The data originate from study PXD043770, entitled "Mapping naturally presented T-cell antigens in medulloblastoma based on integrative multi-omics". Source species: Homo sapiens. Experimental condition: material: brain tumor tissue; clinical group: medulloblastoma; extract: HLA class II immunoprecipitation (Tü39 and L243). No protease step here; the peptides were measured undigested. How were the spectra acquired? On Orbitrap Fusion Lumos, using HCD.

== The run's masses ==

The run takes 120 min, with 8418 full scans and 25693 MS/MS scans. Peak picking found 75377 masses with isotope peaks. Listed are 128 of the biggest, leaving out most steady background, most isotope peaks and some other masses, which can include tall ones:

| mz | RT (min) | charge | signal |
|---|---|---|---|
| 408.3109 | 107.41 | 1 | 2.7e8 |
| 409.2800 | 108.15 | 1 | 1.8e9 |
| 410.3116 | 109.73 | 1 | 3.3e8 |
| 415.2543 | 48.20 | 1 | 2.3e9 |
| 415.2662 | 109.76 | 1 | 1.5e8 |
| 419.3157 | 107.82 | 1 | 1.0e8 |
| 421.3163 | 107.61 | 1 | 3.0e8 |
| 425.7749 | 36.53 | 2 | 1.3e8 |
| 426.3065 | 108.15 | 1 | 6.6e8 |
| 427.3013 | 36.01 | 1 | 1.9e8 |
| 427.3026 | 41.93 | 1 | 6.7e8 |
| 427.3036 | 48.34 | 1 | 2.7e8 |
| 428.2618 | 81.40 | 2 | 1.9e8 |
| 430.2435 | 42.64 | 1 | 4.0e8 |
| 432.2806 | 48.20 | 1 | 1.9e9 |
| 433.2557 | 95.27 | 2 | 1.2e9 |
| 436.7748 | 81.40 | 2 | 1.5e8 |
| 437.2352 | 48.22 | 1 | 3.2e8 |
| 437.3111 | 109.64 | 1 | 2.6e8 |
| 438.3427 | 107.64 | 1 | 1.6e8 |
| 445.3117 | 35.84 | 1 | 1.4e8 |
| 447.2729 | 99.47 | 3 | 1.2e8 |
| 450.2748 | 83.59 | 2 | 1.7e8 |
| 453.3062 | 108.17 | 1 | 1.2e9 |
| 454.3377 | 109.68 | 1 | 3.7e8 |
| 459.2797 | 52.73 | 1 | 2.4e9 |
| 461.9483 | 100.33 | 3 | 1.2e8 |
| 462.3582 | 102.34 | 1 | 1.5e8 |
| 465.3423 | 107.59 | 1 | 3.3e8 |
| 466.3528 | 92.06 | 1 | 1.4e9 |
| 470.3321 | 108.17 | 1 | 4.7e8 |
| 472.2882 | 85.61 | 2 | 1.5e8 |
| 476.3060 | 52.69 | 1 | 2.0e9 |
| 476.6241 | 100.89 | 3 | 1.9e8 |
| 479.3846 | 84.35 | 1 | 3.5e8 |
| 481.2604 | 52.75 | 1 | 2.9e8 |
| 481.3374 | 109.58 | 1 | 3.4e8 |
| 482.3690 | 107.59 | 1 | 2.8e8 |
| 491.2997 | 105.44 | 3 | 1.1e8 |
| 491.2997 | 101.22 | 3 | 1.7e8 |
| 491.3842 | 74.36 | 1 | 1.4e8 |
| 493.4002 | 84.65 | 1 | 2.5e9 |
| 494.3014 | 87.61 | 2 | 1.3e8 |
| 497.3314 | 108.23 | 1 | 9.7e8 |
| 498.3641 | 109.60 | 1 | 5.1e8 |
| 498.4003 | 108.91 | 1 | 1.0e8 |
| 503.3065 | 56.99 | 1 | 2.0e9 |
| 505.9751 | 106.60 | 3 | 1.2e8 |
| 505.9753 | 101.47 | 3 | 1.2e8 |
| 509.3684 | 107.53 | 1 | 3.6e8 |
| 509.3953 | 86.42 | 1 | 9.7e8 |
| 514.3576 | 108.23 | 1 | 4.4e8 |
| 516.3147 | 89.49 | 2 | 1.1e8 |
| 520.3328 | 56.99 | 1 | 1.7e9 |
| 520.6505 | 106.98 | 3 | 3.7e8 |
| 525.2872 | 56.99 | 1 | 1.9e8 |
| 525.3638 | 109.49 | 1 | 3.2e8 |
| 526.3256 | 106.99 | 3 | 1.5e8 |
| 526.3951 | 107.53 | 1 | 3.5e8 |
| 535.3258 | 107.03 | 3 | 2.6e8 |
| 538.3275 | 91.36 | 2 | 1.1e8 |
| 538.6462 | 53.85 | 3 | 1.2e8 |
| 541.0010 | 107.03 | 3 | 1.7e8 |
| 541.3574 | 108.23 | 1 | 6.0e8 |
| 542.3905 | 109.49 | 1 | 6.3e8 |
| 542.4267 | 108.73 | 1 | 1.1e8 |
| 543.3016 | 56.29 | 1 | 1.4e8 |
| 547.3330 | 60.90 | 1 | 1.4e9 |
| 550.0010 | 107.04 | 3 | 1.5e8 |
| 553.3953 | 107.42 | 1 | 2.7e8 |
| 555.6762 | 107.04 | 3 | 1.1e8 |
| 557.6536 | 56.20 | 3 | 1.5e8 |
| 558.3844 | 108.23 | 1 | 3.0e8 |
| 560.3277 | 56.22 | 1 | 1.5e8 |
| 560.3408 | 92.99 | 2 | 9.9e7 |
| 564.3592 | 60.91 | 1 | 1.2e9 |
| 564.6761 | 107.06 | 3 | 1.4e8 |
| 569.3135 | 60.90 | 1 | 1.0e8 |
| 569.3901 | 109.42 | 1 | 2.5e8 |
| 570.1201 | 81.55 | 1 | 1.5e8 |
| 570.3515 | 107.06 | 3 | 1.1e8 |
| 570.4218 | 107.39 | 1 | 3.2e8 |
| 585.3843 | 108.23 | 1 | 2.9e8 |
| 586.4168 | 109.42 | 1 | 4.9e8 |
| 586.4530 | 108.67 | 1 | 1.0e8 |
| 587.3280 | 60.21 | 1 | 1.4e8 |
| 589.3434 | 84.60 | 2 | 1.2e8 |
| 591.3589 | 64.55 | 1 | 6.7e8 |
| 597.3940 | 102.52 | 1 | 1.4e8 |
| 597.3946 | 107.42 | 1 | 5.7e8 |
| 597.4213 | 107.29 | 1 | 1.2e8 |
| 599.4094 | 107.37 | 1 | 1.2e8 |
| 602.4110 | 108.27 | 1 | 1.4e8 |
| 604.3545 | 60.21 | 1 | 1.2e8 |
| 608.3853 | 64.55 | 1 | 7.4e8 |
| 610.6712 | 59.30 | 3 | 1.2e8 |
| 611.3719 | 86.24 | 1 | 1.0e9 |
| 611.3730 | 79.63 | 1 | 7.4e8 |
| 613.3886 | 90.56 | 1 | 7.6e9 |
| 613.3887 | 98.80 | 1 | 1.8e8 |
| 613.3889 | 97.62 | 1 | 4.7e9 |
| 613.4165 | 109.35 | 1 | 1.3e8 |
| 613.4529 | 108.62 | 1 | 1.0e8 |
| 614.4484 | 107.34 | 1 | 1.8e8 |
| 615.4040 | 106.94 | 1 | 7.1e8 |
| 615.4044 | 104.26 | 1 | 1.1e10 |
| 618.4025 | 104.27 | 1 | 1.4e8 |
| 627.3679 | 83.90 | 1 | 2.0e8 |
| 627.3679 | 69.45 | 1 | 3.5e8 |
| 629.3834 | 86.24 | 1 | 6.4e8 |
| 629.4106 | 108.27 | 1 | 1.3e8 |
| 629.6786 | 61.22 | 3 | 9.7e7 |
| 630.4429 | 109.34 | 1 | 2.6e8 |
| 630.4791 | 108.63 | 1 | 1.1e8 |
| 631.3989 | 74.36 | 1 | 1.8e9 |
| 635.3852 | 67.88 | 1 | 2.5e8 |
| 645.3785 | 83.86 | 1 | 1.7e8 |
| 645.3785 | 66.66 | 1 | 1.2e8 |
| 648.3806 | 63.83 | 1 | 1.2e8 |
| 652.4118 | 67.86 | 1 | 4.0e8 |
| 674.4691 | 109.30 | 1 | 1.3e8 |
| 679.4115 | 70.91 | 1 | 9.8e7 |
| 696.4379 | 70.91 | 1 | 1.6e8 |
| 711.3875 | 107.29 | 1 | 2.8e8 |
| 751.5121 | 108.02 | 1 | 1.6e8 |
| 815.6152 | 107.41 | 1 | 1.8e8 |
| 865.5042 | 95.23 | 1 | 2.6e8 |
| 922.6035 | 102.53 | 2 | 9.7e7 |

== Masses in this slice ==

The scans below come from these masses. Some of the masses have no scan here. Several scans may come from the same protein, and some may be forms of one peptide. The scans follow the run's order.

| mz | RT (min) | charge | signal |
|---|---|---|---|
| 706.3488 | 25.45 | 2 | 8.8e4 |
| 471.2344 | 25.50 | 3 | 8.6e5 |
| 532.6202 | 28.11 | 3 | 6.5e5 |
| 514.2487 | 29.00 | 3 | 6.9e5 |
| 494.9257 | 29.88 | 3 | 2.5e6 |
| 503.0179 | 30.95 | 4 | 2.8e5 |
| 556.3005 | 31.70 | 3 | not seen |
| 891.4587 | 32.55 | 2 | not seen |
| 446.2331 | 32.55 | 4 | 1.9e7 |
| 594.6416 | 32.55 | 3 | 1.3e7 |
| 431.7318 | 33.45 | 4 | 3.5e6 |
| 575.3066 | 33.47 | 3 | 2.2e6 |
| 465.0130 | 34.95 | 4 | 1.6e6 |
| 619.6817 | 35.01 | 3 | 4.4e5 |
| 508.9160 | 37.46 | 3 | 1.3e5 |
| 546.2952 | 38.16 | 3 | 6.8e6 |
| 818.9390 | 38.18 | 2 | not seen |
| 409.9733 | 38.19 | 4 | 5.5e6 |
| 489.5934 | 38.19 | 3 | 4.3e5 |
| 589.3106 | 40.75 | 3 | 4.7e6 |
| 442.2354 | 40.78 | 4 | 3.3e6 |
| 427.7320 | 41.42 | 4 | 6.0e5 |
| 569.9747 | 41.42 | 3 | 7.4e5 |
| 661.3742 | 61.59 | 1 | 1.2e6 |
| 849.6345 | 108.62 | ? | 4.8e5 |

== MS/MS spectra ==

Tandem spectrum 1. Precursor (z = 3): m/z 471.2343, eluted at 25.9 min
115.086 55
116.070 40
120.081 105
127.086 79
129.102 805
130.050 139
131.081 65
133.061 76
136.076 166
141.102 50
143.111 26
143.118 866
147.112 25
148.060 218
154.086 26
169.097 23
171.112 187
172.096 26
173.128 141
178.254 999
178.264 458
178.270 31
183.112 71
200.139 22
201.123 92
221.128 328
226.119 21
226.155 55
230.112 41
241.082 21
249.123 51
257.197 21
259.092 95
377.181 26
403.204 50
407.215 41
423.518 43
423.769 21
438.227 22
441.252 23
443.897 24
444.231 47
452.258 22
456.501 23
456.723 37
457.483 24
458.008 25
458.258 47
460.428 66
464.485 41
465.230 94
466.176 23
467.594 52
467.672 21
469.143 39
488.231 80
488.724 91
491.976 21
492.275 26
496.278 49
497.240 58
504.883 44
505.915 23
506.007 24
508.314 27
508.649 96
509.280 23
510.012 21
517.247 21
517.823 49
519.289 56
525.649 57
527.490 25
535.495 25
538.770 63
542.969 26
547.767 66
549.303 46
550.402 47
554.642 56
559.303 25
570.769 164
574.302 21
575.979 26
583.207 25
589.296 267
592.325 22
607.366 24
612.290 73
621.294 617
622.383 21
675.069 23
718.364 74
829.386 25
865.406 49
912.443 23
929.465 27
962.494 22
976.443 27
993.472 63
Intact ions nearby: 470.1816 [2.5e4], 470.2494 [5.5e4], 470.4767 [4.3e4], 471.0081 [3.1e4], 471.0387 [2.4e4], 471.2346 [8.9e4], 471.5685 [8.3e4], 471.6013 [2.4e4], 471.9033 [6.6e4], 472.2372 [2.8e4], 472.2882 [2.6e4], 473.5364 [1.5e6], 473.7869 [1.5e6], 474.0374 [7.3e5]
Identified fragments: 148.060: y1, 865.406: y7, 993.472: y8, 497.240: y8++, 570.769: y9++, 621.294: y10++, 171.112: b2, 130.050: y1-H2O, 259.092: y2-H2O, 929.465: y8-CH4SO, 976.443: y8-NH3, 488.231: y8-H2O++, 488.724: y8-NH3++, 538.770: y9-CH4SO++, 589.296: y10-CH4SO++, 612.290: y10-H2O++, 403.204: b7-NH3++, 143.118: a2, 465.230: p-H2O+++, 377.181: int TFQ, 120.081: F immonium
Sequences that fit:
1) GLTFQM[+15.9949]KKNAEE (98%)

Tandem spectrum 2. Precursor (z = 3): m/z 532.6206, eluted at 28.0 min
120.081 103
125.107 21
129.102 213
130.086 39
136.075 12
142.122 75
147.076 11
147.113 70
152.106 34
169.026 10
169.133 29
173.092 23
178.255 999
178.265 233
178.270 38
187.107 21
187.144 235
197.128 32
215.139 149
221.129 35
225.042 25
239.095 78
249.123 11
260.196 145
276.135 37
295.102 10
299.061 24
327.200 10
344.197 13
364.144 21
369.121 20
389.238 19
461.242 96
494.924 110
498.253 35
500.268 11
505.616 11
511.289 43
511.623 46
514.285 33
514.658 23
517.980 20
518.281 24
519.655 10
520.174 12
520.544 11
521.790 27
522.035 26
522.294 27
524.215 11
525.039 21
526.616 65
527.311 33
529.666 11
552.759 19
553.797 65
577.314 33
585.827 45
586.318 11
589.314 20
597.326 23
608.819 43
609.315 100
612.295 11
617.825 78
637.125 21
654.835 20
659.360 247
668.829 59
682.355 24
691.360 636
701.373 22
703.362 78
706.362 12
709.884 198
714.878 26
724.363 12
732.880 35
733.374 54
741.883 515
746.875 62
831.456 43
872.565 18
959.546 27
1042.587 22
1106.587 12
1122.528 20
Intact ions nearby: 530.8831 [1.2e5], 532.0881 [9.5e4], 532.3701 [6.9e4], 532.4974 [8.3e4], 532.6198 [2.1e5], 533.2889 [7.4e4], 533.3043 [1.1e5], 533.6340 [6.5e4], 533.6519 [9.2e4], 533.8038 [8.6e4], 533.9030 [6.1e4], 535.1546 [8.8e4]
Identified fragments: 147.113: y1, 260.196: y2, 389.238: y3, 518.281: y4, 589.314: y5, 703.362: y6, 831.456: y7, 959.546: y8, 1106.587: y9, 553.797: y9++, 617.825: y10++, 691.360: y11++, 461.242: y11+++, 741.883: y12++, 494.924: y12+++, 215.139: b2, 668.829: b11++, 129.102: y1-H2O, 130.086: y1-NH3, 500.268: y4-H2O, 1042.587: y9-CH4SO, 585.827: y10-CH4SO++, 608.819: y10-H2O++, 609.315: y10-NH3++, 659.360: y11-CH4SO++, 682.355: y11-H2O++, 709.884: y12-CH4SO++, 732.880: y12-H2O++, 733.374: y12-NH3++, 197.128: b2-H2O, 344.197: b3-H2O, 187.144: a2, 511.289: p-CH4SO+++, 526.616: p-H2O+++, 221.129: int TF-CO, 249.123: int TF, 276.135: int FQ, 524.215: int TFQM[+15.9949], 120.081: F immonium, 511.623: p-CH4SO+++ M+1
Sequences that fit:
1) LTFQM[+15.9949]KKNAEELK (99%)

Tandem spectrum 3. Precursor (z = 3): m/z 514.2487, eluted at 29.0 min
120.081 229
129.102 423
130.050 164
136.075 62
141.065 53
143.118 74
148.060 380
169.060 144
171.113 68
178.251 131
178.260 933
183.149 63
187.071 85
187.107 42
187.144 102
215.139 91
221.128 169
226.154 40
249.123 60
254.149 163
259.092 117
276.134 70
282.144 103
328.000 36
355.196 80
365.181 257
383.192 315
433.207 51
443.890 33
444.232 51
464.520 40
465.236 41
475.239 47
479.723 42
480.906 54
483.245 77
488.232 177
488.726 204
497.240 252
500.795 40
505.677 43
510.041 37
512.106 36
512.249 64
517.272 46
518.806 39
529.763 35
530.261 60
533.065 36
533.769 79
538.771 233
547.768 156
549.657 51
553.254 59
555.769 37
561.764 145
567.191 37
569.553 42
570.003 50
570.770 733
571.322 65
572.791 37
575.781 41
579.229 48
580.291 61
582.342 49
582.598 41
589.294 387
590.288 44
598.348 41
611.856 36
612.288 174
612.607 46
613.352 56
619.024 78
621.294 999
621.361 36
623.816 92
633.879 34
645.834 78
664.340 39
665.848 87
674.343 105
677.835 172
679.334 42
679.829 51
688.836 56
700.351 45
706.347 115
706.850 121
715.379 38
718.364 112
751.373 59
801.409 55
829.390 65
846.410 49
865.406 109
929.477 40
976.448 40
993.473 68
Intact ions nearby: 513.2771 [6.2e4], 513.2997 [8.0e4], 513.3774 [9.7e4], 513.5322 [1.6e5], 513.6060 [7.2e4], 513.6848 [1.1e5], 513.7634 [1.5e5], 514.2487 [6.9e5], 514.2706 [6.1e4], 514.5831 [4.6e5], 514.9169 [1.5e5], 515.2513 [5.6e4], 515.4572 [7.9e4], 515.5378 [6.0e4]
Compared with scan 1, the neutral mass is about 129.04 Da heavier. The peaks in common include scan 1's y1, y7, y8, y8++, y9++ and y10++.
Identified fragments: 148.060: y1, 865.406: y7, 433.207: y7++, 993.473: y8, 497.240: y8++, 570.770: y9++, 621.294: y10++, 677.835: y11++, 706.347: y12++, 187.071: b2, 130.050: y1-H2O, 259.092: y2-H2O, 801.409: y7-CH4SO, 465.236: y8-CH4SO++, 488.232: y8-H2O++, 488.726: y8-NH3++, 538.771: y9-CH4SO++, 561.764: y9-H2O++, 589.294: y10-CH4SO++, 612.288: y10-H2O++, 645.834: y11-CH4SO++, 674.343: y12-CH4SO++, 169.060: b2-H2O, 282.144: b3-H2O, 383.192: b4-H2O, 530.261: b5-H2O, 623.816: b11-H2O++, 143.118: int GL-CO, 171.113: int GL, 187.144: int LT-CO, 215.139: int LT, 221.128: int TF-CO, 249.123: int TF, 276.134: int FQ, 120.081: F immonium, 706.850: y12++ M+1
Sequences that fit:
1) EGLTFQM[+15.9949]KKNAEE (99%)

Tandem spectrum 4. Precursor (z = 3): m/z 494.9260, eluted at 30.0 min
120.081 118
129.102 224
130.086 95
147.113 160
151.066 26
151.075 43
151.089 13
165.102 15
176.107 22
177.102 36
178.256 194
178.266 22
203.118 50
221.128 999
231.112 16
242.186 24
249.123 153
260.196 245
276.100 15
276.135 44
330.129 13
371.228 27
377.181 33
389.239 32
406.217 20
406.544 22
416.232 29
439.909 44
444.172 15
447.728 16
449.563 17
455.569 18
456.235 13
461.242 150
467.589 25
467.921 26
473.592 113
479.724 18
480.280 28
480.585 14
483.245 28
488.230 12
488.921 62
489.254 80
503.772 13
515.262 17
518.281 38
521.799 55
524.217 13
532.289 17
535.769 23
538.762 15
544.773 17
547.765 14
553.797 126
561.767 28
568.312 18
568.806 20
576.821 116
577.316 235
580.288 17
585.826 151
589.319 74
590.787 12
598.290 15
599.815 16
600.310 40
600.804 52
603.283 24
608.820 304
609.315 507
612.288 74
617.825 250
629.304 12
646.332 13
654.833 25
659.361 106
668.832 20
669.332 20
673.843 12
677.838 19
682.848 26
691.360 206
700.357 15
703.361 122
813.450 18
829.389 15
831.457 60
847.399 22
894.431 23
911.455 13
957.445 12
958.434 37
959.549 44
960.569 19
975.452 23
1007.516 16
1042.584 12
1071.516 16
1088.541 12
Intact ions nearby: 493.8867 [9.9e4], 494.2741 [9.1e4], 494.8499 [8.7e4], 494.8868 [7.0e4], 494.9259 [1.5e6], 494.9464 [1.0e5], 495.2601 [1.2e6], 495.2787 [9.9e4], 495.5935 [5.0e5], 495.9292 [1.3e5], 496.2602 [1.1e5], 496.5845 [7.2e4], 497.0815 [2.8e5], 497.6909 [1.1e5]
Against scan 2, the neutral mass is about 113.08 Da lighter. The peaks in common include that scan's y5, y6, y7, y8, y9++, y10++, y11++ and y11+++. Shifted by that mass, divided by the ion's charge: scan 2's b11++ to 612.288 (b10++ here).
Identified fragments: 147.113: y1, 260.196: y2, 389.239: y3, 518.281: y4, 589.319: y5, 703.361: y6, 831.457: y7, 416.232: y7++, 959.549: y8, 480.280: y8++, 553.797: y9++, 617.825: y10++, 691.360: y11++, 461.242: y11+++, 249.123: b2, 377.181: b3, 524.217: b4, 447.728: b7++, 483.245: b8++, 547.765: b9++, 612.288: b10++, 668.832: b11++, 129.102: y1-H2O, 130.086: y1-NH3, 242.186: y2-H2O, 371.228: y3-H2O, 813.450: y7-H2O, 1042.584: y9-CH4SO, 521.799: y9-CH4SO++, 585.826: y10-CH4SO++, 608.820: y10-H2O++, 609.315: y10-NH3++, 659.361: y11-CH4SO++, 682.848: y11-NH3++, 231.112: b2-H2O, 538.762: b9-H2O++, 603.283: b10-H2O++, 221.128: a2, 473.592: p-CH4SO+++, 488.921: p-H2O+++, 489.254: p-NH3+++, 276.100: int QM[+15.9949], 276.135: int FQ, 330.129: int AEE, 444.172: int NAEE, 532.289: int QM[+15.9949]KK, 120.081: F immonium, 669.332: b11++ M+1
Sequences that fit:
1) TFQM[+15.9949]KKNAEELK (99%)

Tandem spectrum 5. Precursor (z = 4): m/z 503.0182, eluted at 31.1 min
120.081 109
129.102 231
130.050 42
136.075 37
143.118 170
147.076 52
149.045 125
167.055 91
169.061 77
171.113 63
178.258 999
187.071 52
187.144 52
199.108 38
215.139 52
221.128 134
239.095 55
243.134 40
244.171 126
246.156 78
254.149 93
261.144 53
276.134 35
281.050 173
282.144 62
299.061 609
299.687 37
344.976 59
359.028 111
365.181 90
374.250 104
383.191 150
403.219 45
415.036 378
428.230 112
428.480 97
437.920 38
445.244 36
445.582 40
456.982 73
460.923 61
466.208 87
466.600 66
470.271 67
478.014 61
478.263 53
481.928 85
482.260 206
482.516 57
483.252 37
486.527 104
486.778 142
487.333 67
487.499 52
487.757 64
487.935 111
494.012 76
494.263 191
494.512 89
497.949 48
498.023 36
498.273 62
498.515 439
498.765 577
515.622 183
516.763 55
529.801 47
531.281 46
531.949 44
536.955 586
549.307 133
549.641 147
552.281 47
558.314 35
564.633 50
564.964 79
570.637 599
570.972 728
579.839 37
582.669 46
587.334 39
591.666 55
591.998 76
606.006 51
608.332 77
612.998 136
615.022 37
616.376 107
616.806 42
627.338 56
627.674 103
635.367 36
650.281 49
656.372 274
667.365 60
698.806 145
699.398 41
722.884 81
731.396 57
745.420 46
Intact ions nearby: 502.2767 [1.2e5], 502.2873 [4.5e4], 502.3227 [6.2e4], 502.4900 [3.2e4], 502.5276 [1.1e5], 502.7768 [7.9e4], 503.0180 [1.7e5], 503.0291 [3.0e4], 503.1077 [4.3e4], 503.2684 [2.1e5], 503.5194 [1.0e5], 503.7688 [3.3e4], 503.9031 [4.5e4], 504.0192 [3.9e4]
Compared with scan 3, the neutral mass is about 468.32 Da heavier. The peaks in common include that scan's b2. Shifted by that mass, divided by the ion's charge: scan 3's y1 to 616.376 (y5 here), y7++ to 667.365 (y11++ here), y8++ to 731.396 (y12++ here).
Identified fragments: 246.156: y2, 374.250: y3, 487.333: y4, 244.171: y4++, 616.376: y5, 745.420: y6, 529.801: y9++, 667.365: y11++, 445.244: y11+++, 731.396: y12++, 487.935: y12+++, 536.955: y13+++, 570.637: y14+++, 428.230: y14++++, 608.332: y15+++, 627.338: y16+++, 187.071: b2, 299.687: y5-H2O++, 635.367: y11-CH4SO++, 699.398: y12-CH4SO++, 722.884: y12-NH3++, 169.061: b2-H2O, 282.144: b3-H2O, 383.191: b4-H2O, 498.515: p-H2O++++, 498.765: p-NH3++++, 120.081: F immonium, 428.480: y14++++ M+1, 445.582: y11+++ M+1, 570.972: y14+++ M+1, 627.674: y16+++ M+1
Sequences that fit:
1) EGLTFQM[+15.9949]KKNAEELKAR (99%)

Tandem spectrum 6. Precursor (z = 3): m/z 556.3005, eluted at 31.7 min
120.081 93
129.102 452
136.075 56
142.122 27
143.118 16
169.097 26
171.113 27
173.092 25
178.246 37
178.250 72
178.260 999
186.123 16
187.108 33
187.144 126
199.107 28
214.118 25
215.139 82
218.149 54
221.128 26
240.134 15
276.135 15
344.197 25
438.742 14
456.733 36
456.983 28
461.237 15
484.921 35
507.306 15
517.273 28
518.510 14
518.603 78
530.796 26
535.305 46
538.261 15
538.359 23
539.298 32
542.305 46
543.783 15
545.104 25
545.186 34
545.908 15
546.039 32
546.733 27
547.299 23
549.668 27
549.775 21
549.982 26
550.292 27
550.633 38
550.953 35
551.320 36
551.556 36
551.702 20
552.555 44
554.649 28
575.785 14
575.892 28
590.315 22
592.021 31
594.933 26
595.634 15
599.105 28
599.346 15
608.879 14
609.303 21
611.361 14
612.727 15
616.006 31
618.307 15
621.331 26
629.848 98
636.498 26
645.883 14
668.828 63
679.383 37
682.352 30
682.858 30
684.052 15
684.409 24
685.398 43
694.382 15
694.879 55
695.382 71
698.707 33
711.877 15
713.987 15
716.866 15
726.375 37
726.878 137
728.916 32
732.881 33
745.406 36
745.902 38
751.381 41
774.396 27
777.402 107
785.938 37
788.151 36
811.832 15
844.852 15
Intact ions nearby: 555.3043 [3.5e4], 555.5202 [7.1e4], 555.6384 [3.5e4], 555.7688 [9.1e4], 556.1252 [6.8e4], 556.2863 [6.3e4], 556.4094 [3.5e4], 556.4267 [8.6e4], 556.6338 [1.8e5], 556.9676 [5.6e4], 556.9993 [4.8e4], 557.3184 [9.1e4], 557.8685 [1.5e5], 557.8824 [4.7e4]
Against scan 2, this peptide measures about 71.04 Da heavier. Recurring here: that scan's b2 and b11++. Moved by the same mass, divided by the ion's charge: scan 2's y1 to 218.149 (y2 here), y6 to 774.396 (y7 here), y11++ to 726.878 (y12++ here), y11+++ to 484.921 (y12+++ here), y12++ to 777.402 (y13++ here).
Identified fragments: 218.149: y2, 774.396: y7, 726.878: y12++, 484.921: y12+++, 777.402: y13++, 518.603: y13+++, 215.139: b2, 668.828: b11++, 694.879: y12-CH4SO++, 745.406: y13-CH4SO++, 344.197: b3-H2O, 187.144: a2, 550.292: p-H2O+++, 120.081: F immonium, 695.382: y12-CH4SO++ M+1, 745.902: y13-CH4SO++ M+1
Sequences that fit:
1) LTFQM[+15.9949]KKNAEELKA (90%)

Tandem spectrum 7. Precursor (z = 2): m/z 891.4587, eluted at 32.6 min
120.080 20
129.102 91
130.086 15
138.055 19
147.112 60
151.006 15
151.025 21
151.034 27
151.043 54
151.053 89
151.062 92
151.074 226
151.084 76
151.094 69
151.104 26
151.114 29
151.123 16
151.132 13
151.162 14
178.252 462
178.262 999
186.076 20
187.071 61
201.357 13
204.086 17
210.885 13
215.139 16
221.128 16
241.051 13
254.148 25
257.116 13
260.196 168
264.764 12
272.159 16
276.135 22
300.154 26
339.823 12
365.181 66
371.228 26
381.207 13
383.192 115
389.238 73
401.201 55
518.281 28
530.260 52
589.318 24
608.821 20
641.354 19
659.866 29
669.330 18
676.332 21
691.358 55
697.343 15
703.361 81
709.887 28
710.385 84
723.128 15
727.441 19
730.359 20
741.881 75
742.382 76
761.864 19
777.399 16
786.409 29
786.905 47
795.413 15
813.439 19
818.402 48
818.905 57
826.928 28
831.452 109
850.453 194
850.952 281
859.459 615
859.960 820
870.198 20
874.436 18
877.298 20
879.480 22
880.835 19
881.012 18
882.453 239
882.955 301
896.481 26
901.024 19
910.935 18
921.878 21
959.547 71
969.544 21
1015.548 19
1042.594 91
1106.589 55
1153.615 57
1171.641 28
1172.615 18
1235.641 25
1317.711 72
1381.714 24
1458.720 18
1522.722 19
Against scan 2, this peptide measures about 186.06 Da heavier. The peaks in common include that scan's y4, y5, y6, y7, y8, y9, y11++ and y12++. Moved by the same mass, divided by the ion's charge: that scan's b2 to 401.201 (b4 here), b11++ to 761.864 (b13++ here).
Identified fragments: 147.112: y1, 260.196: y2, 389.238: y3, 518.281: y4, 589.318: y5, 703.361: y6, 831.452: y7, 959.547: y8, 1106.589: y9, 1381.714: y11, 691.358: y11++, 741.881: y12++, 826.928: y14++, 187.071: b2, 300.154: b3, 401.201: b4, 676.332: b6, 697.343: b12++, 1522.722: b13, 761.864: b13++, 818.402: b14++, 129.102: y1-H2O, 130.086: y1-NH3, 371.228: y3-H2O, 813.439: y7-H2O, 608.821: y10-H2O++, 1317.711: y11-CH4SO, 709.887: y12-CH4SO++, 383.192: b4-H2O, 530.260: b5-H2O, 1015.548: b9-CH4SO, 1458.720: b13-CH4SO, 272.159: a3, 859.459: p-CH4SO++, 882.453: p-H2O++, 120.080: F immonium, 742.382: y12++ M+1, 818.905: b14++ M+1, 859.960: p-CH4SO++ M+1, 882.955: p-H2O++ M+1
Sequences that fit:
1) EGLTFQM[+15.9949]KKNAEELK (99%)

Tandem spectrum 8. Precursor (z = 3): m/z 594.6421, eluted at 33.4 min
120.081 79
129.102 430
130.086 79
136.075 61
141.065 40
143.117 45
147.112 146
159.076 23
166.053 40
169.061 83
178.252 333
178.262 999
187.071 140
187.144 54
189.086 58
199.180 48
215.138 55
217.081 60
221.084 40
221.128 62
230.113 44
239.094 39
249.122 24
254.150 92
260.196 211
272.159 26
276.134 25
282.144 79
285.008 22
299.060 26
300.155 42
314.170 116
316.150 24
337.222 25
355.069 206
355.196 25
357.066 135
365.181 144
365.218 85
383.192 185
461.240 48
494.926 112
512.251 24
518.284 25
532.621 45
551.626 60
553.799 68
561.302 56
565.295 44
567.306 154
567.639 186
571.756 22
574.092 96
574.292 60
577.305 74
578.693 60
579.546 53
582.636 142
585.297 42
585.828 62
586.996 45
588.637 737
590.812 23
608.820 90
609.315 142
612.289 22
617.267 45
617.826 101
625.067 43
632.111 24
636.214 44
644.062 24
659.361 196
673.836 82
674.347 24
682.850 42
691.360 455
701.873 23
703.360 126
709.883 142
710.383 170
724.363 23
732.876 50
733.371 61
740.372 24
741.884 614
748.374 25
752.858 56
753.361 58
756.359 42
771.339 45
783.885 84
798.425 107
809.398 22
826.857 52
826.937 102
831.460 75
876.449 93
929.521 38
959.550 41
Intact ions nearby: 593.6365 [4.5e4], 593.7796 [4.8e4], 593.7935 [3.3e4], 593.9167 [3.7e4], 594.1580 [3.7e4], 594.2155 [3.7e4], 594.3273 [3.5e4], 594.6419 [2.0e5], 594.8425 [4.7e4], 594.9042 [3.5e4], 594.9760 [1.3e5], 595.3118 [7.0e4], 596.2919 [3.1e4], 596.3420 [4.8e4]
The same neutral mass as scan 7, at another charge. The peaks in common include that scan's y2, y4, y6, y7, y8, y11++, y12++ and y14++.
Identified fragments: 147.112: y1, 260.196: y2, 518.284: y4, 703.360: y6, 831.460: y7, 959.550: y8, 553.799: y9++, 617.826: y10++, 691.360: y11++, 741.884: y12++, 494.926: y12+++, 798.425: y13++, 532.621: y13+++, 826.937: y14++, 551.626: y14+++, 187.071: b2, 300.155: b3, 129.102: y1-H2O, 130.086: y1-NH3, 585.828: y10-CH4SO++, 608.820: y10-H2O++, 609.315: y10-NH3++, 659.361: y11-CH4SO++, 682.850: y11-NH3++, 709.883: y12-CH4SO++, 732.876: y12-H2O++, 733.371: y12-NH3++, 169.061: b2-H2O, 282.144: b3-H2O, 383.192: b4-H2O, 752.858: b13-H2O++, 809.398: b14-H2O++, 159.076: a2, 272.159: a3, 588.637: p-H2O+++, 187.144: int LT-CO, 215.138: int LT, 221.128: int TF-CO, 249.122: int TF, 276.134: int FQ, 120.081: F immonium, 710.383: y12-CH4SO++ M+1, 753.361: b13-H2O++ M+1
Sequences that fit:
1) EGLTFQM[+15.9949]KKNAEELK (99%)

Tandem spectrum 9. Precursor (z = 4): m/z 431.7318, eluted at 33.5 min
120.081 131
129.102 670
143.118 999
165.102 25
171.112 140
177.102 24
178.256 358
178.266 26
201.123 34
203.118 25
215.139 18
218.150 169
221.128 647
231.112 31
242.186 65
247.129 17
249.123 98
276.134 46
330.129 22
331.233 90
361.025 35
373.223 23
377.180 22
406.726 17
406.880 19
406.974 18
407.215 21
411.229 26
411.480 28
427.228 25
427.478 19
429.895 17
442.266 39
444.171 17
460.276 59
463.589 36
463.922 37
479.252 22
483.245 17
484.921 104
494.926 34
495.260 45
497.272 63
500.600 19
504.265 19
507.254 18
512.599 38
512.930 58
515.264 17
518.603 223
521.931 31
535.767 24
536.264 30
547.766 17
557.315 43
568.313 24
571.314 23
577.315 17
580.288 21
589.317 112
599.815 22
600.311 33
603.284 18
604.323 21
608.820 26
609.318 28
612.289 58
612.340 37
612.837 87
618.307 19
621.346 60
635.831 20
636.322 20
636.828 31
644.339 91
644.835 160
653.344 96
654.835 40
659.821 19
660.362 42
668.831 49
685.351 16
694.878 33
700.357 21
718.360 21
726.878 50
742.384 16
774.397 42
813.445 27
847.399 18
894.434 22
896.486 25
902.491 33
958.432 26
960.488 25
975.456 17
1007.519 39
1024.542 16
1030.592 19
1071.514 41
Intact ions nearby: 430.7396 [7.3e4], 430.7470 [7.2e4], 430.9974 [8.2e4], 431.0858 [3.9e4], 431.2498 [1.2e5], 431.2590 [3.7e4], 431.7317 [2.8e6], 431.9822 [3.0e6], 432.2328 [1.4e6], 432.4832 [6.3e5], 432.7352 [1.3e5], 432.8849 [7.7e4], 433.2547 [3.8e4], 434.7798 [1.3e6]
Against scan 6, the neutral mass is about 57.02 Da heavier. Recurring here: that scan's y2, y7, y12++, y12+++ and y13+++.
Identified fragments: 218.150: y2, 331.233: y3, 460.276: y4, 589.317: y5, 660.362: y6, 774.397: y7, 902.491: y8, 1030.592: y9, 653.344: y11++, 726.878: y12++, 484.921: y12+++, 518.603: y13+++, 171.112: b2, 201.123: y2-NH3, 442.266: y4-H2O, 621.346: y11-CH4SO++, 644.339: y11-H2O++, 644.835: y11-NH3++, 694.878: y12-CH4SO++, 718.360: y12-NH3++, 143.118: a2, 427.228: p-H2O++++, 427.478: p-NH3++++, 215.139: int LT, 221.128: int TF-CO, 231.112: int TF-H2O, 242.186: int LK, 249.123: int TF, 276.134: int FQ, 330.129: int AEE, 377.180: int TFQ, 444.171: int NAEE, 120.081: F immonium
Sequences that fit:
1) GLTFQM[+15.9949]KKNAEELKA (99%)

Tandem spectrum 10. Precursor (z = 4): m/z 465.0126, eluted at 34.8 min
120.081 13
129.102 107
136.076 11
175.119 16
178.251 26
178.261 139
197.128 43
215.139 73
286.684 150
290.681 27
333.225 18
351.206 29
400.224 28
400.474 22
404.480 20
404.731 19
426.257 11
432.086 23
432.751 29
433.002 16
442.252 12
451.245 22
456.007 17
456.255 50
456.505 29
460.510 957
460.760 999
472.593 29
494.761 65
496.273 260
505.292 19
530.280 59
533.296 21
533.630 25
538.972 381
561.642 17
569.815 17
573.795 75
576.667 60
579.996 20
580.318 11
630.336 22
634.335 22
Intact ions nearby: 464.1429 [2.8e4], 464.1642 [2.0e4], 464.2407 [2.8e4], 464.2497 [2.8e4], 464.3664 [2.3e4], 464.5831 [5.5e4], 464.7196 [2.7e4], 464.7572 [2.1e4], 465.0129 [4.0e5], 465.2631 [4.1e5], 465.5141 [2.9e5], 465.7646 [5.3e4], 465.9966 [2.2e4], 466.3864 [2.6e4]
Identified fragments: 175.119: y1, 286.684: y4++, 351.206: y5++, 451.245: y7++, 494.761: y8++, 530.280: y9++, 573.795: y10++, 630.336: y11++, 472.593: y12+++, 496.273: y13+++, 538.972: y14+++, 404.480: y14++++, 576.667: y15+++, 432.751: y15++++, 561.642: b15+++, 442.252: y3-NH3, 290.681: b5-H2O++, 426.257: b8-H2O++, 505.292: b10-H2O++, 569.815: b11-H2O++, 634.335: b12-H2O++, 215.139: a2, 460.510: p-H2O++++, 460.760: p-NH3++++, 404.731: y14++++ M+1, 433.002: y15++++ M+1
Sequences that fit:
1) ELKARISASAEELRQR (99%)

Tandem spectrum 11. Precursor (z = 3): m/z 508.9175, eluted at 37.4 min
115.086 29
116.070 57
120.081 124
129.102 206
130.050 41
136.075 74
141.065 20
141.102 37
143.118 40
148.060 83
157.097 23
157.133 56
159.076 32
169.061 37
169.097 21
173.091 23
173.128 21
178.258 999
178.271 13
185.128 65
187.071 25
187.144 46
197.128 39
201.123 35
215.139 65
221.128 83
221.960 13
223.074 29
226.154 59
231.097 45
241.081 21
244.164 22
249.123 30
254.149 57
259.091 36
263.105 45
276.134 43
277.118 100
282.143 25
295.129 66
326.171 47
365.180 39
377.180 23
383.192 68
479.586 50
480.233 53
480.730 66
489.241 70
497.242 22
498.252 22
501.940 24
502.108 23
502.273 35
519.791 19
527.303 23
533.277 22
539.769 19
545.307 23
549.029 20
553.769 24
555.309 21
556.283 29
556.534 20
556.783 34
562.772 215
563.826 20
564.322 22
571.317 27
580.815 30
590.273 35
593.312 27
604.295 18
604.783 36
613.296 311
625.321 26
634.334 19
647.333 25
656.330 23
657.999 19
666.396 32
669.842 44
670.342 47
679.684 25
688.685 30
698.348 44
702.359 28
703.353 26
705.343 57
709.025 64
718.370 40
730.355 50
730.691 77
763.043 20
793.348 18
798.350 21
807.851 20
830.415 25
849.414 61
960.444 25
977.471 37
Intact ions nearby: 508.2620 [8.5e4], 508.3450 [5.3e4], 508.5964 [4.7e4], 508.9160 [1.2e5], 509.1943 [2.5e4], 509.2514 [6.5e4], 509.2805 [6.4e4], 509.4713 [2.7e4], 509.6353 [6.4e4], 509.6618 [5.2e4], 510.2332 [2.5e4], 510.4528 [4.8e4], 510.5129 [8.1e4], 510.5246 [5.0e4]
Against scan 3, the neutral mass is about 15.99 Da lighter. The peaks in common include scan 3's b2 and y1. Shifted by that mass, divided by the ion's charge: scan 3's y7 to 849.414, y8 to 977.471, y8++ to 489.241, y9++ to 562.772, y10++ to 613.296.
Identified fragments: 148.060: y1, 590.273: y5, 718.370: y6, 849.414: y7, 977.471: y8, 489.241: y8++, 562.772: y9++, 613.296: y10++, 669.842: y11++, 698.348: y12++, 187.071: b2, 130.050: y1-H2O, 259.091: y2-H2O, 960.444: y8-NH3, 480.233: y8-H2O++, 480.730: y8-NH3++, 553.769: y9-H2O++, 604.295: y10-H2O++, 604.783: y10-NH3++, 169.061: b2-H2O, 282.143: b3-H2O, 383.192: b4-H2O, 159.076: a2, 377.180: int TFQ, 120.081: F immonium, 670.342: y11++ M+1
Sequences that fit:
1) EGLTFQMKKNAEE (99%)

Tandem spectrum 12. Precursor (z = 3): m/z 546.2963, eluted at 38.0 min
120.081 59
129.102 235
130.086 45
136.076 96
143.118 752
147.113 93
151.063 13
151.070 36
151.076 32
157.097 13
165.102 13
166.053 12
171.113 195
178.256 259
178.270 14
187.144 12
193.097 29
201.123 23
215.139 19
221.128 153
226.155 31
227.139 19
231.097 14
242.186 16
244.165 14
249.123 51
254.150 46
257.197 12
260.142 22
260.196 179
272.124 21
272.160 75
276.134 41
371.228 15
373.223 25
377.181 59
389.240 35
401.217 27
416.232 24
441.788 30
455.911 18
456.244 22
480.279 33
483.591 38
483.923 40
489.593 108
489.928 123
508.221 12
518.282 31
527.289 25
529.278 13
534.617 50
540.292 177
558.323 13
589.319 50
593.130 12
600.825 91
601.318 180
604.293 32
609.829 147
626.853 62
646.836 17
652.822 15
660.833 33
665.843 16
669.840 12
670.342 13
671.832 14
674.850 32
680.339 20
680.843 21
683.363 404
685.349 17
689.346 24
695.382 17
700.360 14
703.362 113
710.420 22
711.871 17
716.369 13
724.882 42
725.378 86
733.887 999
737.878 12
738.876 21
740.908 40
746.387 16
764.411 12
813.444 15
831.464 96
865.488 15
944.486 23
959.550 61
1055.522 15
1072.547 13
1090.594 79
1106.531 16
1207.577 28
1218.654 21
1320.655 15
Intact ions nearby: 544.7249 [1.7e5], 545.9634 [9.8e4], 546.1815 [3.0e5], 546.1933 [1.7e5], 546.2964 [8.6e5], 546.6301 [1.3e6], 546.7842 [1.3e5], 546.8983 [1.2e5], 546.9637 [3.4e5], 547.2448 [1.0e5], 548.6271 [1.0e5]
Compared with scan 2, this peptide measures about 41.03 Da heavier. Recurring here: scan 2's y1, y2, y3, y4, y5, y6, y7 and y8. Moved by the same mass, divided by the ion's charge: scan 2's b11++ to 689.346 (b12++ here).
Identified fragments: 147.113: y1, 260.196: y2, 389.240: y3, 518.282: y4, 589.319: y5, 703.362: y6, 831.464: y7, 416.232: y7++, 959.550: y8, 480.279: y8++, 1090.594: y9, 1218.654: y10, 609.829: y10++, 683.363: y11++, 455.911: y11+++, 733.887: y12++, 489.593: y12+++, 527.289: y13+++, 171.113: b2, 272.160: b3, 689.346: b12++, 129.102: y1-H2O, 130.086: y1-NH3, 242.186: y2-H2O, 371.228: y3-H2O, 685.349: y6-H2O, 813.444: y7-H2O, 600.825: y10-H2O++, 601.318: y10-NH3++, 674.850: y11-NH3++, 724.882: y12-H2O++, 725.378: y12-NH3++, 254.150: b3-H2O, 401.217: b4-H2O, 529.278: b5-H2O, 680.339: b12-H2O++, 143.118: a2, 244.165: a3, 540.292: p-H2O+++, 187.144: int LT-CO, 215.139: int LT, 221.128: int TF-CO, 249.123: int TF, 257.197: int KK, 260.142: int MK, 276.134: int FQ, 377.181: int TFQ, 508.221: int TFQM, 120.081: F immonium, 456.244: y11+++ M+1, 489.928: y12+++ M+1, 680.843: b12-H2O++ M+1
Sequences that fit:
1) GLTFQMKKNAEELK (99%)

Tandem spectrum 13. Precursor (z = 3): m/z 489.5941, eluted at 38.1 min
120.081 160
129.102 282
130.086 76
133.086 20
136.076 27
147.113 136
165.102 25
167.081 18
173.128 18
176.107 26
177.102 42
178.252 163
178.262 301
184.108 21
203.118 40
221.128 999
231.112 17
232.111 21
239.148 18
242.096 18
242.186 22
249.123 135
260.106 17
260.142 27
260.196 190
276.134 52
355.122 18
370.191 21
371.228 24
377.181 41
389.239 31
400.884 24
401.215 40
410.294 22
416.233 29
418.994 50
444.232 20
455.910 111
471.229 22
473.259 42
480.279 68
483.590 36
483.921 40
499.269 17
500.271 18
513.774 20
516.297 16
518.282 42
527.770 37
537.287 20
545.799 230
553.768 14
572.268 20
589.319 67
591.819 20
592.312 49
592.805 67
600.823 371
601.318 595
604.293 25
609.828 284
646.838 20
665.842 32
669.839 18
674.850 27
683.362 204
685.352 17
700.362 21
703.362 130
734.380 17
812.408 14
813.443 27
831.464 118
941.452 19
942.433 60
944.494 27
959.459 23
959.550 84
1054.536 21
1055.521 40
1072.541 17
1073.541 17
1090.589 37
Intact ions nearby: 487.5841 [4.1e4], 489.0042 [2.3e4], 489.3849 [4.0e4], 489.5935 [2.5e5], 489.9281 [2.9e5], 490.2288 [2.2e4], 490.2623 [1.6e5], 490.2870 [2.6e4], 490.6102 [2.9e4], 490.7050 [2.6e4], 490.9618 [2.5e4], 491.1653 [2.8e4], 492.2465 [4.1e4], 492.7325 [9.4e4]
Compared with scan 4, this peptide measures about 16.00 Da lighter. Recurring here: that scan's y2, y3, y4, y5, y6, y7++, y8 and y8++. Shifted by that mass, divided by the ion's charge: that scan's b10++ to 604.293, y9++ to 545.799, y10++ to 609.828, y11++ to 683.362, y11+++ to 455.910.
Identified fragments: 147.113: y1, 260.196: y2, 389.239: y3, 518.282: y4, 589.319: y5, 703.362: y6, 416.233: y7++, 959.550: y8, 480.279: y8++, 1090.589: y9, 545.799: y9++, 609.828: y10++, 683.362: y11++, 455.910: y11+++, 249.123: b2, 377.181: b3, 604.293: b10++, 129.102: y1-H2O, 130.086: y1-NH3, 242.186: y2-H2O, 371.228: y3-H2O, 500.271: y4-H2O, 685.352: y6-H2O, 813.443: y7-H2O, 537.287: y9-NH3++, 600.823: y10-H2O++, 601.318: y10-NH3++, 674.850: y11-NH3++, 231.112: b2-H2O, 221.128: a2, 483.590: p-H2O+++, 483.921: p-NH3+++, 232.111: int QM-CO, 260.106: int QM, 260.142: int MK, 276.134: int FQ, 516.297: int QMKK, 120.081: F immonium
Sequences that fit:
1) TFQMKKNAEELK (99%)

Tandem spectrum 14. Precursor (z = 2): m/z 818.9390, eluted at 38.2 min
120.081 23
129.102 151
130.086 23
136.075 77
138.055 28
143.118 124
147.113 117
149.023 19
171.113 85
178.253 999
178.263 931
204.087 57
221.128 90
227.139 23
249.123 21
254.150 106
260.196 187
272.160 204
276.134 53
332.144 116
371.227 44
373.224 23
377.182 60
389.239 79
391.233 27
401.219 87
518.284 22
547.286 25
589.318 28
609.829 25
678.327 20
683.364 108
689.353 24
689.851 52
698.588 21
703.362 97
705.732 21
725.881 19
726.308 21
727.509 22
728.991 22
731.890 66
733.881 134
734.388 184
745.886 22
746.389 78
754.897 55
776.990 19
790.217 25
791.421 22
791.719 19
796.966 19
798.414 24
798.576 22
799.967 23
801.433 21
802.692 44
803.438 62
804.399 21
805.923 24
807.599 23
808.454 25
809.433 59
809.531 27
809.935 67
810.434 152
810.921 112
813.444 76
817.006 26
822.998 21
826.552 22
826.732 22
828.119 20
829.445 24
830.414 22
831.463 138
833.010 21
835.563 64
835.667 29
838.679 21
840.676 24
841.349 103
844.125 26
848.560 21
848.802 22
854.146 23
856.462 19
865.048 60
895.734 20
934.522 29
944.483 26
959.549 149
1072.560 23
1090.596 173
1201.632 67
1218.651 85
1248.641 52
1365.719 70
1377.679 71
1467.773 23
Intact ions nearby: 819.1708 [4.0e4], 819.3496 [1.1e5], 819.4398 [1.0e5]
Same neutral mass as scan 12, at another charge and at about the same time. The peaks in common include scan 12's y6, y7, y8, y9, y10, y10++, y11++ and y12++.
Identified fragments: 147.113: y1, 260.196: y2, 389.239: y3, 518.284: y4, 589.318: y5, 703.362: y6, 831.463: y7, 959.549: y8, 1090.596: y9, 1218.651: y10, 609.829: y10++, 1365.719: y11, 683.364: y11++, 733.881: y12++, 171.113: b2, 272.160: b3, 547.286: b5, 678.327: b6, 934.522: b8, 1248.641: b11, 1377.679: b12, 745.886: b13++, 129.102: y1-H2O, 130.086: y1-NH3, 371.227: y3-H2O, 813.444: y7-H2O, 1201.632: y10-NH3, 254.150: b3-H2O, 401.219: b4-H2O, 143.118: a2, 809.935: p-H2O++, 810.434: p-NH3++, 377.182: int TFQ, 120.081: F immonium, 734.388: y12++ M+1
Sequences that fit:
1) GLTFQMKKNAEELK (99%)

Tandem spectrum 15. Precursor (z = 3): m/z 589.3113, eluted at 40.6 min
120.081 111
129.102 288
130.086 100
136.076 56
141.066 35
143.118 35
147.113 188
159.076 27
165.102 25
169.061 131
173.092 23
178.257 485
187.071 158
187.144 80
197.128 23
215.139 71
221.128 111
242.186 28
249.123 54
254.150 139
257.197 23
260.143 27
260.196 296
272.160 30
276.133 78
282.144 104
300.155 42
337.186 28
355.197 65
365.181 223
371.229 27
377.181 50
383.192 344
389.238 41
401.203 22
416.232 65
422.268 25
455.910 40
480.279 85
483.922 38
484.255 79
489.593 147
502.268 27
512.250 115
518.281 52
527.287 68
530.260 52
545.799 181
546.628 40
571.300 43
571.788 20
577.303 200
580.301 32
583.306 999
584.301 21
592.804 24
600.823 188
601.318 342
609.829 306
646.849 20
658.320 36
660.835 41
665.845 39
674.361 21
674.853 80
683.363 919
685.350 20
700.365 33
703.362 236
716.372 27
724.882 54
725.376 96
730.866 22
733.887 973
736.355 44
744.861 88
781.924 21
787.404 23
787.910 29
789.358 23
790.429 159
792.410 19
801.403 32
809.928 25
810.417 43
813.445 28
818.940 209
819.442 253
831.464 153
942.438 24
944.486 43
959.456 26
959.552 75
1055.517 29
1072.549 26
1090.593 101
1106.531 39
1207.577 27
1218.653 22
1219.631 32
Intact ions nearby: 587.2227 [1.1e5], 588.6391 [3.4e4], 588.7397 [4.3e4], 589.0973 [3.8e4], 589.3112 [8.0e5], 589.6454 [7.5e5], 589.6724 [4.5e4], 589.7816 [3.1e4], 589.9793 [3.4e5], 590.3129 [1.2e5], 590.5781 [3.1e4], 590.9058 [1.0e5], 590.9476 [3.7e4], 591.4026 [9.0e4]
Compared with scan 7, this peptide measures about 15.99 Da lighter. Recurring here: scan 7's b4, y1, y2, y3, y4, y6, y7 and y8. Shifted by that mass, divided by the ion's charge: that scan's y9 to 1090.593, y11++ to 683.363, y12++ to 733.887, y14++ to 818.940.
Identified fragments: 147.113: y1, 260.196: y2, 389.238: y3, 518.281: y4, 703.362: y6, 831.464: y7, 416.232: y7++, 959.552: y8, 480.279: y8++, 1090.593: y9, 545.799: y9++, 1218.653: y10, 609.829: y10++, 683.363: y11++, 733.887: y12++, 489.593: y12+++, 790.429: y13++, 527.287: y13+++, 818.940: y14++, 187.071: b2, 300.155: b3, 401.203: b4, 129.102: y1-H2O, 130.086: y1-NH3, 242.186: y2-H2O, 371.229: y3-H2O, 685.350: y6-H2O, 813.445: y7-H2O, 600.823: y10-H2O++, 601.318: y10-NH3++, 674.361: y11-H2O++, 674.853: y11-NH3++, 724.882: y12-H2O++, 725.376: y12-NH3++, 809.928: y14-H2O++, 169.061: b2-H2O, 282.144: b3-H2O, 383.192: b4-H2O, 530.260: b5-H2O, 658.320: b6-H2O, 789.358: b7-H2O, 580.301: b10-H2O++, 744.861: b13-H2O++, 801.403: b14-H2O++, 159.076: a2, 272.160: a3, 583.306: p-H2O+++, 187.144: int LT-CO, 197.128: int LT-H2O, 215.139: int LT, 221.128: int TF-CO, 249.123: int TF, 257.197: int KK, 260.143: int MK, 276.133: int FQ, 377.181: int TFQ, 120.081: F immonium, 819.442: y14++ M+1
Sequences that fit:
1) EGLTFQMKKNAEELK (99%)

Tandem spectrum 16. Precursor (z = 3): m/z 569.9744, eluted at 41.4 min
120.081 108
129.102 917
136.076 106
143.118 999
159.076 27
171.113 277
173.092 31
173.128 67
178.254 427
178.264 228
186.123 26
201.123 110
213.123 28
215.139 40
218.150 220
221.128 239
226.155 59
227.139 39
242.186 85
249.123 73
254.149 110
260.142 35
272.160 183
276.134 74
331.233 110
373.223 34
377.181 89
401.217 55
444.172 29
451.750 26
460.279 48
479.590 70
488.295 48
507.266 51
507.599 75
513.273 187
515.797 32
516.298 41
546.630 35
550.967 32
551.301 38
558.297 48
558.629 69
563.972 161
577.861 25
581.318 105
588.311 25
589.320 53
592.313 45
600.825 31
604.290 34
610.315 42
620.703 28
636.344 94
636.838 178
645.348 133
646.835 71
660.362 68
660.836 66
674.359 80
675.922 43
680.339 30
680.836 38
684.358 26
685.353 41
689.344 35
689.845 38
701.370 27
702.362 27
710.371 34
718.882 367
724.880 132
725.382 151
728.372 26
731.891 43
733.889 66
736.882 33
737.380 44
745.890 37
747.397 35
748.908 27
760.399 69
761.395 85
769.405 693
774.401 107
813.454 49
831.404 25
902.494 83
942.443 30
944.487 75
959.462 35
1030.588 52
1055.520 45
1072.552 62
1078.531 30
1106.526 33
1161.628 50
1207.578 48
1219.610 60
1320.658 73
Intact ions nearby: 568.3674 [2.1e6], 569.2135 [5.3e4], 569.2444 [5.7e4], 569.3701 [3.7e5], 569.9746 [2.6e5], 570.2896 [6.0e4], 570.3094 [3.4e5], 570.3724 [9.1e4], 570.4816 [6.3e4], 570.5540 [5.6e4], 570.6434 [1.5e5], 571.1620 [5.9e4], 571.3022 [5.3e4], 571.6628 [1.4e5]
Compared with scan 9, the neutral mass is about 16.00 Da lighter. Recurring here: that scan's y2, y3, y4, y5, y6, y7, y8 and y9. Shifted by that mass, divided by the ion's charge: that scan's y11++ to 645.348, y12++ to 718.882, y12+++ to 479.590, y13+++ to 513.273.
Identified fragments: 218.150: y2, 331.233: y3, 460.279: y4, 589.320: y5, 660.362: y6, 774.401: y7, 902.494: y8, 451.750: y8++, 1030.588: y9, 515.797: y9++, 1161.628: y10, 581.318: y10++, 645.348: y11++, 718.882: y12++, 479.590: y12+++, 769.405: y13++, 513.273: y13+++, 550.967: y14+++, 171.113: b2, 272.160: b3, 689.344: b12++, 745.890: b13++, 201.123: y2-NH3, 636.344: y11-H2O++, 636.838: y11-NH3++, 710.371: y12-NH3++, 760.399: y13-H2O++, 254.149: b3-H2O, 401.217: b4-H2O, 551.301: b10-H2O++, 680.339: b12-H2O++, 680.836: b12-NH3++, 736.882: b13-H2O++, 737.380: b13-NH3++, 143.118: a2, 563.972: p-H2O+++, 215.139: int LT, 221.128: int TF-CO, 242.186: int LK, 249.123: int TF, 260.142: int MK, 276.134: int FQ, 377.181: int TFQ, 444.172: int NAEE, 516.298: int QMKK, 120.081: F immonium, 689.845: b12++ M+1
Sequences that fit:
1) GLTFQMKKNAEELKA (99%)

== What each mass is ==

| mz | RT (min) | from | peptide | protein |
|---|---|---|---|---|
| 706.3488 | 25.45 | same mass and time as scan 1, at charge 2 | GLTFQM[+15.9949]KKNAEE | APOA4 |
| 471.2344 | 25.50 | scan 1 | GLTFQM[+15.9949]KKNAEE | APOA4 |
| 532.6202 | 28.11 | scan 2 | LTFQM[+15.9949]KKNAEELK | APOA4 |
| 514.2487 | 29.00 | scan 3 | EGLTFQM[+15.9949]KKNAEE | APOA4 |
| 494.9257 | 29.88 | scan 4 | TFQM[+15.9949]KKNAEELK | APOA4 |
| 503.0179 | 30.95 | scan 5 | EGLTFQM[+15.9949]KKNAEELKAR | APOA4 |
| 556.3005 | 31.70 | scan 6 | LTFQM[+15.9949]KKNAEELKA | APOA4 |
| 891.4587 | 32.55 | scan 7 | EGLTFQM[+15.9949]KKNAEELK | APOA4 |
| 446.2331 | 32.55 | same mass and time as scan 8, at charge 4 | EGLTFQM[+15.9949]KKNAEELK | APOA4 |
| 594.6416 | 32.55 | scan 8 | EGLTFQM[+15.9949]KKNAEELK | APOA4 |
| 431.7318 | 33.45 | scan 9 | GLTFQM[+15.9949]KKNAEELKA | APOA4 |
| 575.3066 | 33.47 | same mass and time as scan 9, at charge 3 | GLTFQM[+15.9949]KKNAEELKA | APOA4 |
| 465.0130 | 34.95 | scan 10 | ELKARISASAEELRQR | APOA4 |
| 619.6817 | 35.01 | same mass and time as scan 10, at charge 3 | ELKARISASAEELRQR | APOA4 |
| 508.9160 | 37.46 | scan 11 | EGLTFQMKKNAEE | APOA4 |
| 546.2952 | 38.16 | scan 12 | GLTFQMKKNAEELK | APOA4 |
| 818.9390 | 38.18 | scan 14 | GLTFQMKKNAEELK | APOA4 |
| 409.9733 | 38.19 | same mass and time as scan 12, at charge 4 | GLTFQMKKNAEELK | APOA4 |
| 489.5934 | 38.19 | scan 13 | TFQMKKNAEELK | APOA4 |
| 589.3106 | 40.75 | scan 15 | EGLTFQMKKNAEELK | APOA4 |
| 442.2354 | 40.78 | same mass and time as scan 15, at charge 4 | EGLTFQMKKNAEELK | APOA4 |
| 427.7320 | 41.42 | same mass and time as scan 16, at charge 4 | GLTFQMKKNAEELKA | APOA4 |
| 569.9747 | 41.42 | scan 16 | GLTFQMKKNAEELKA | APOA4 |
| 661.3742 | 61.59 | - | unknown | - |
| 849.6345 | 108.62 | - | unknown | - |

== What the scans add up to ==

- Scans 1, 2, 3, 4, 5, 6, 7, 8, 9, 10, 11, 12, 13, 14, 15 and 16: 10 peptides of Apolipoprotein A-IV (APOA4, P06727). These scans cover residues 239-266 of its 396 residues.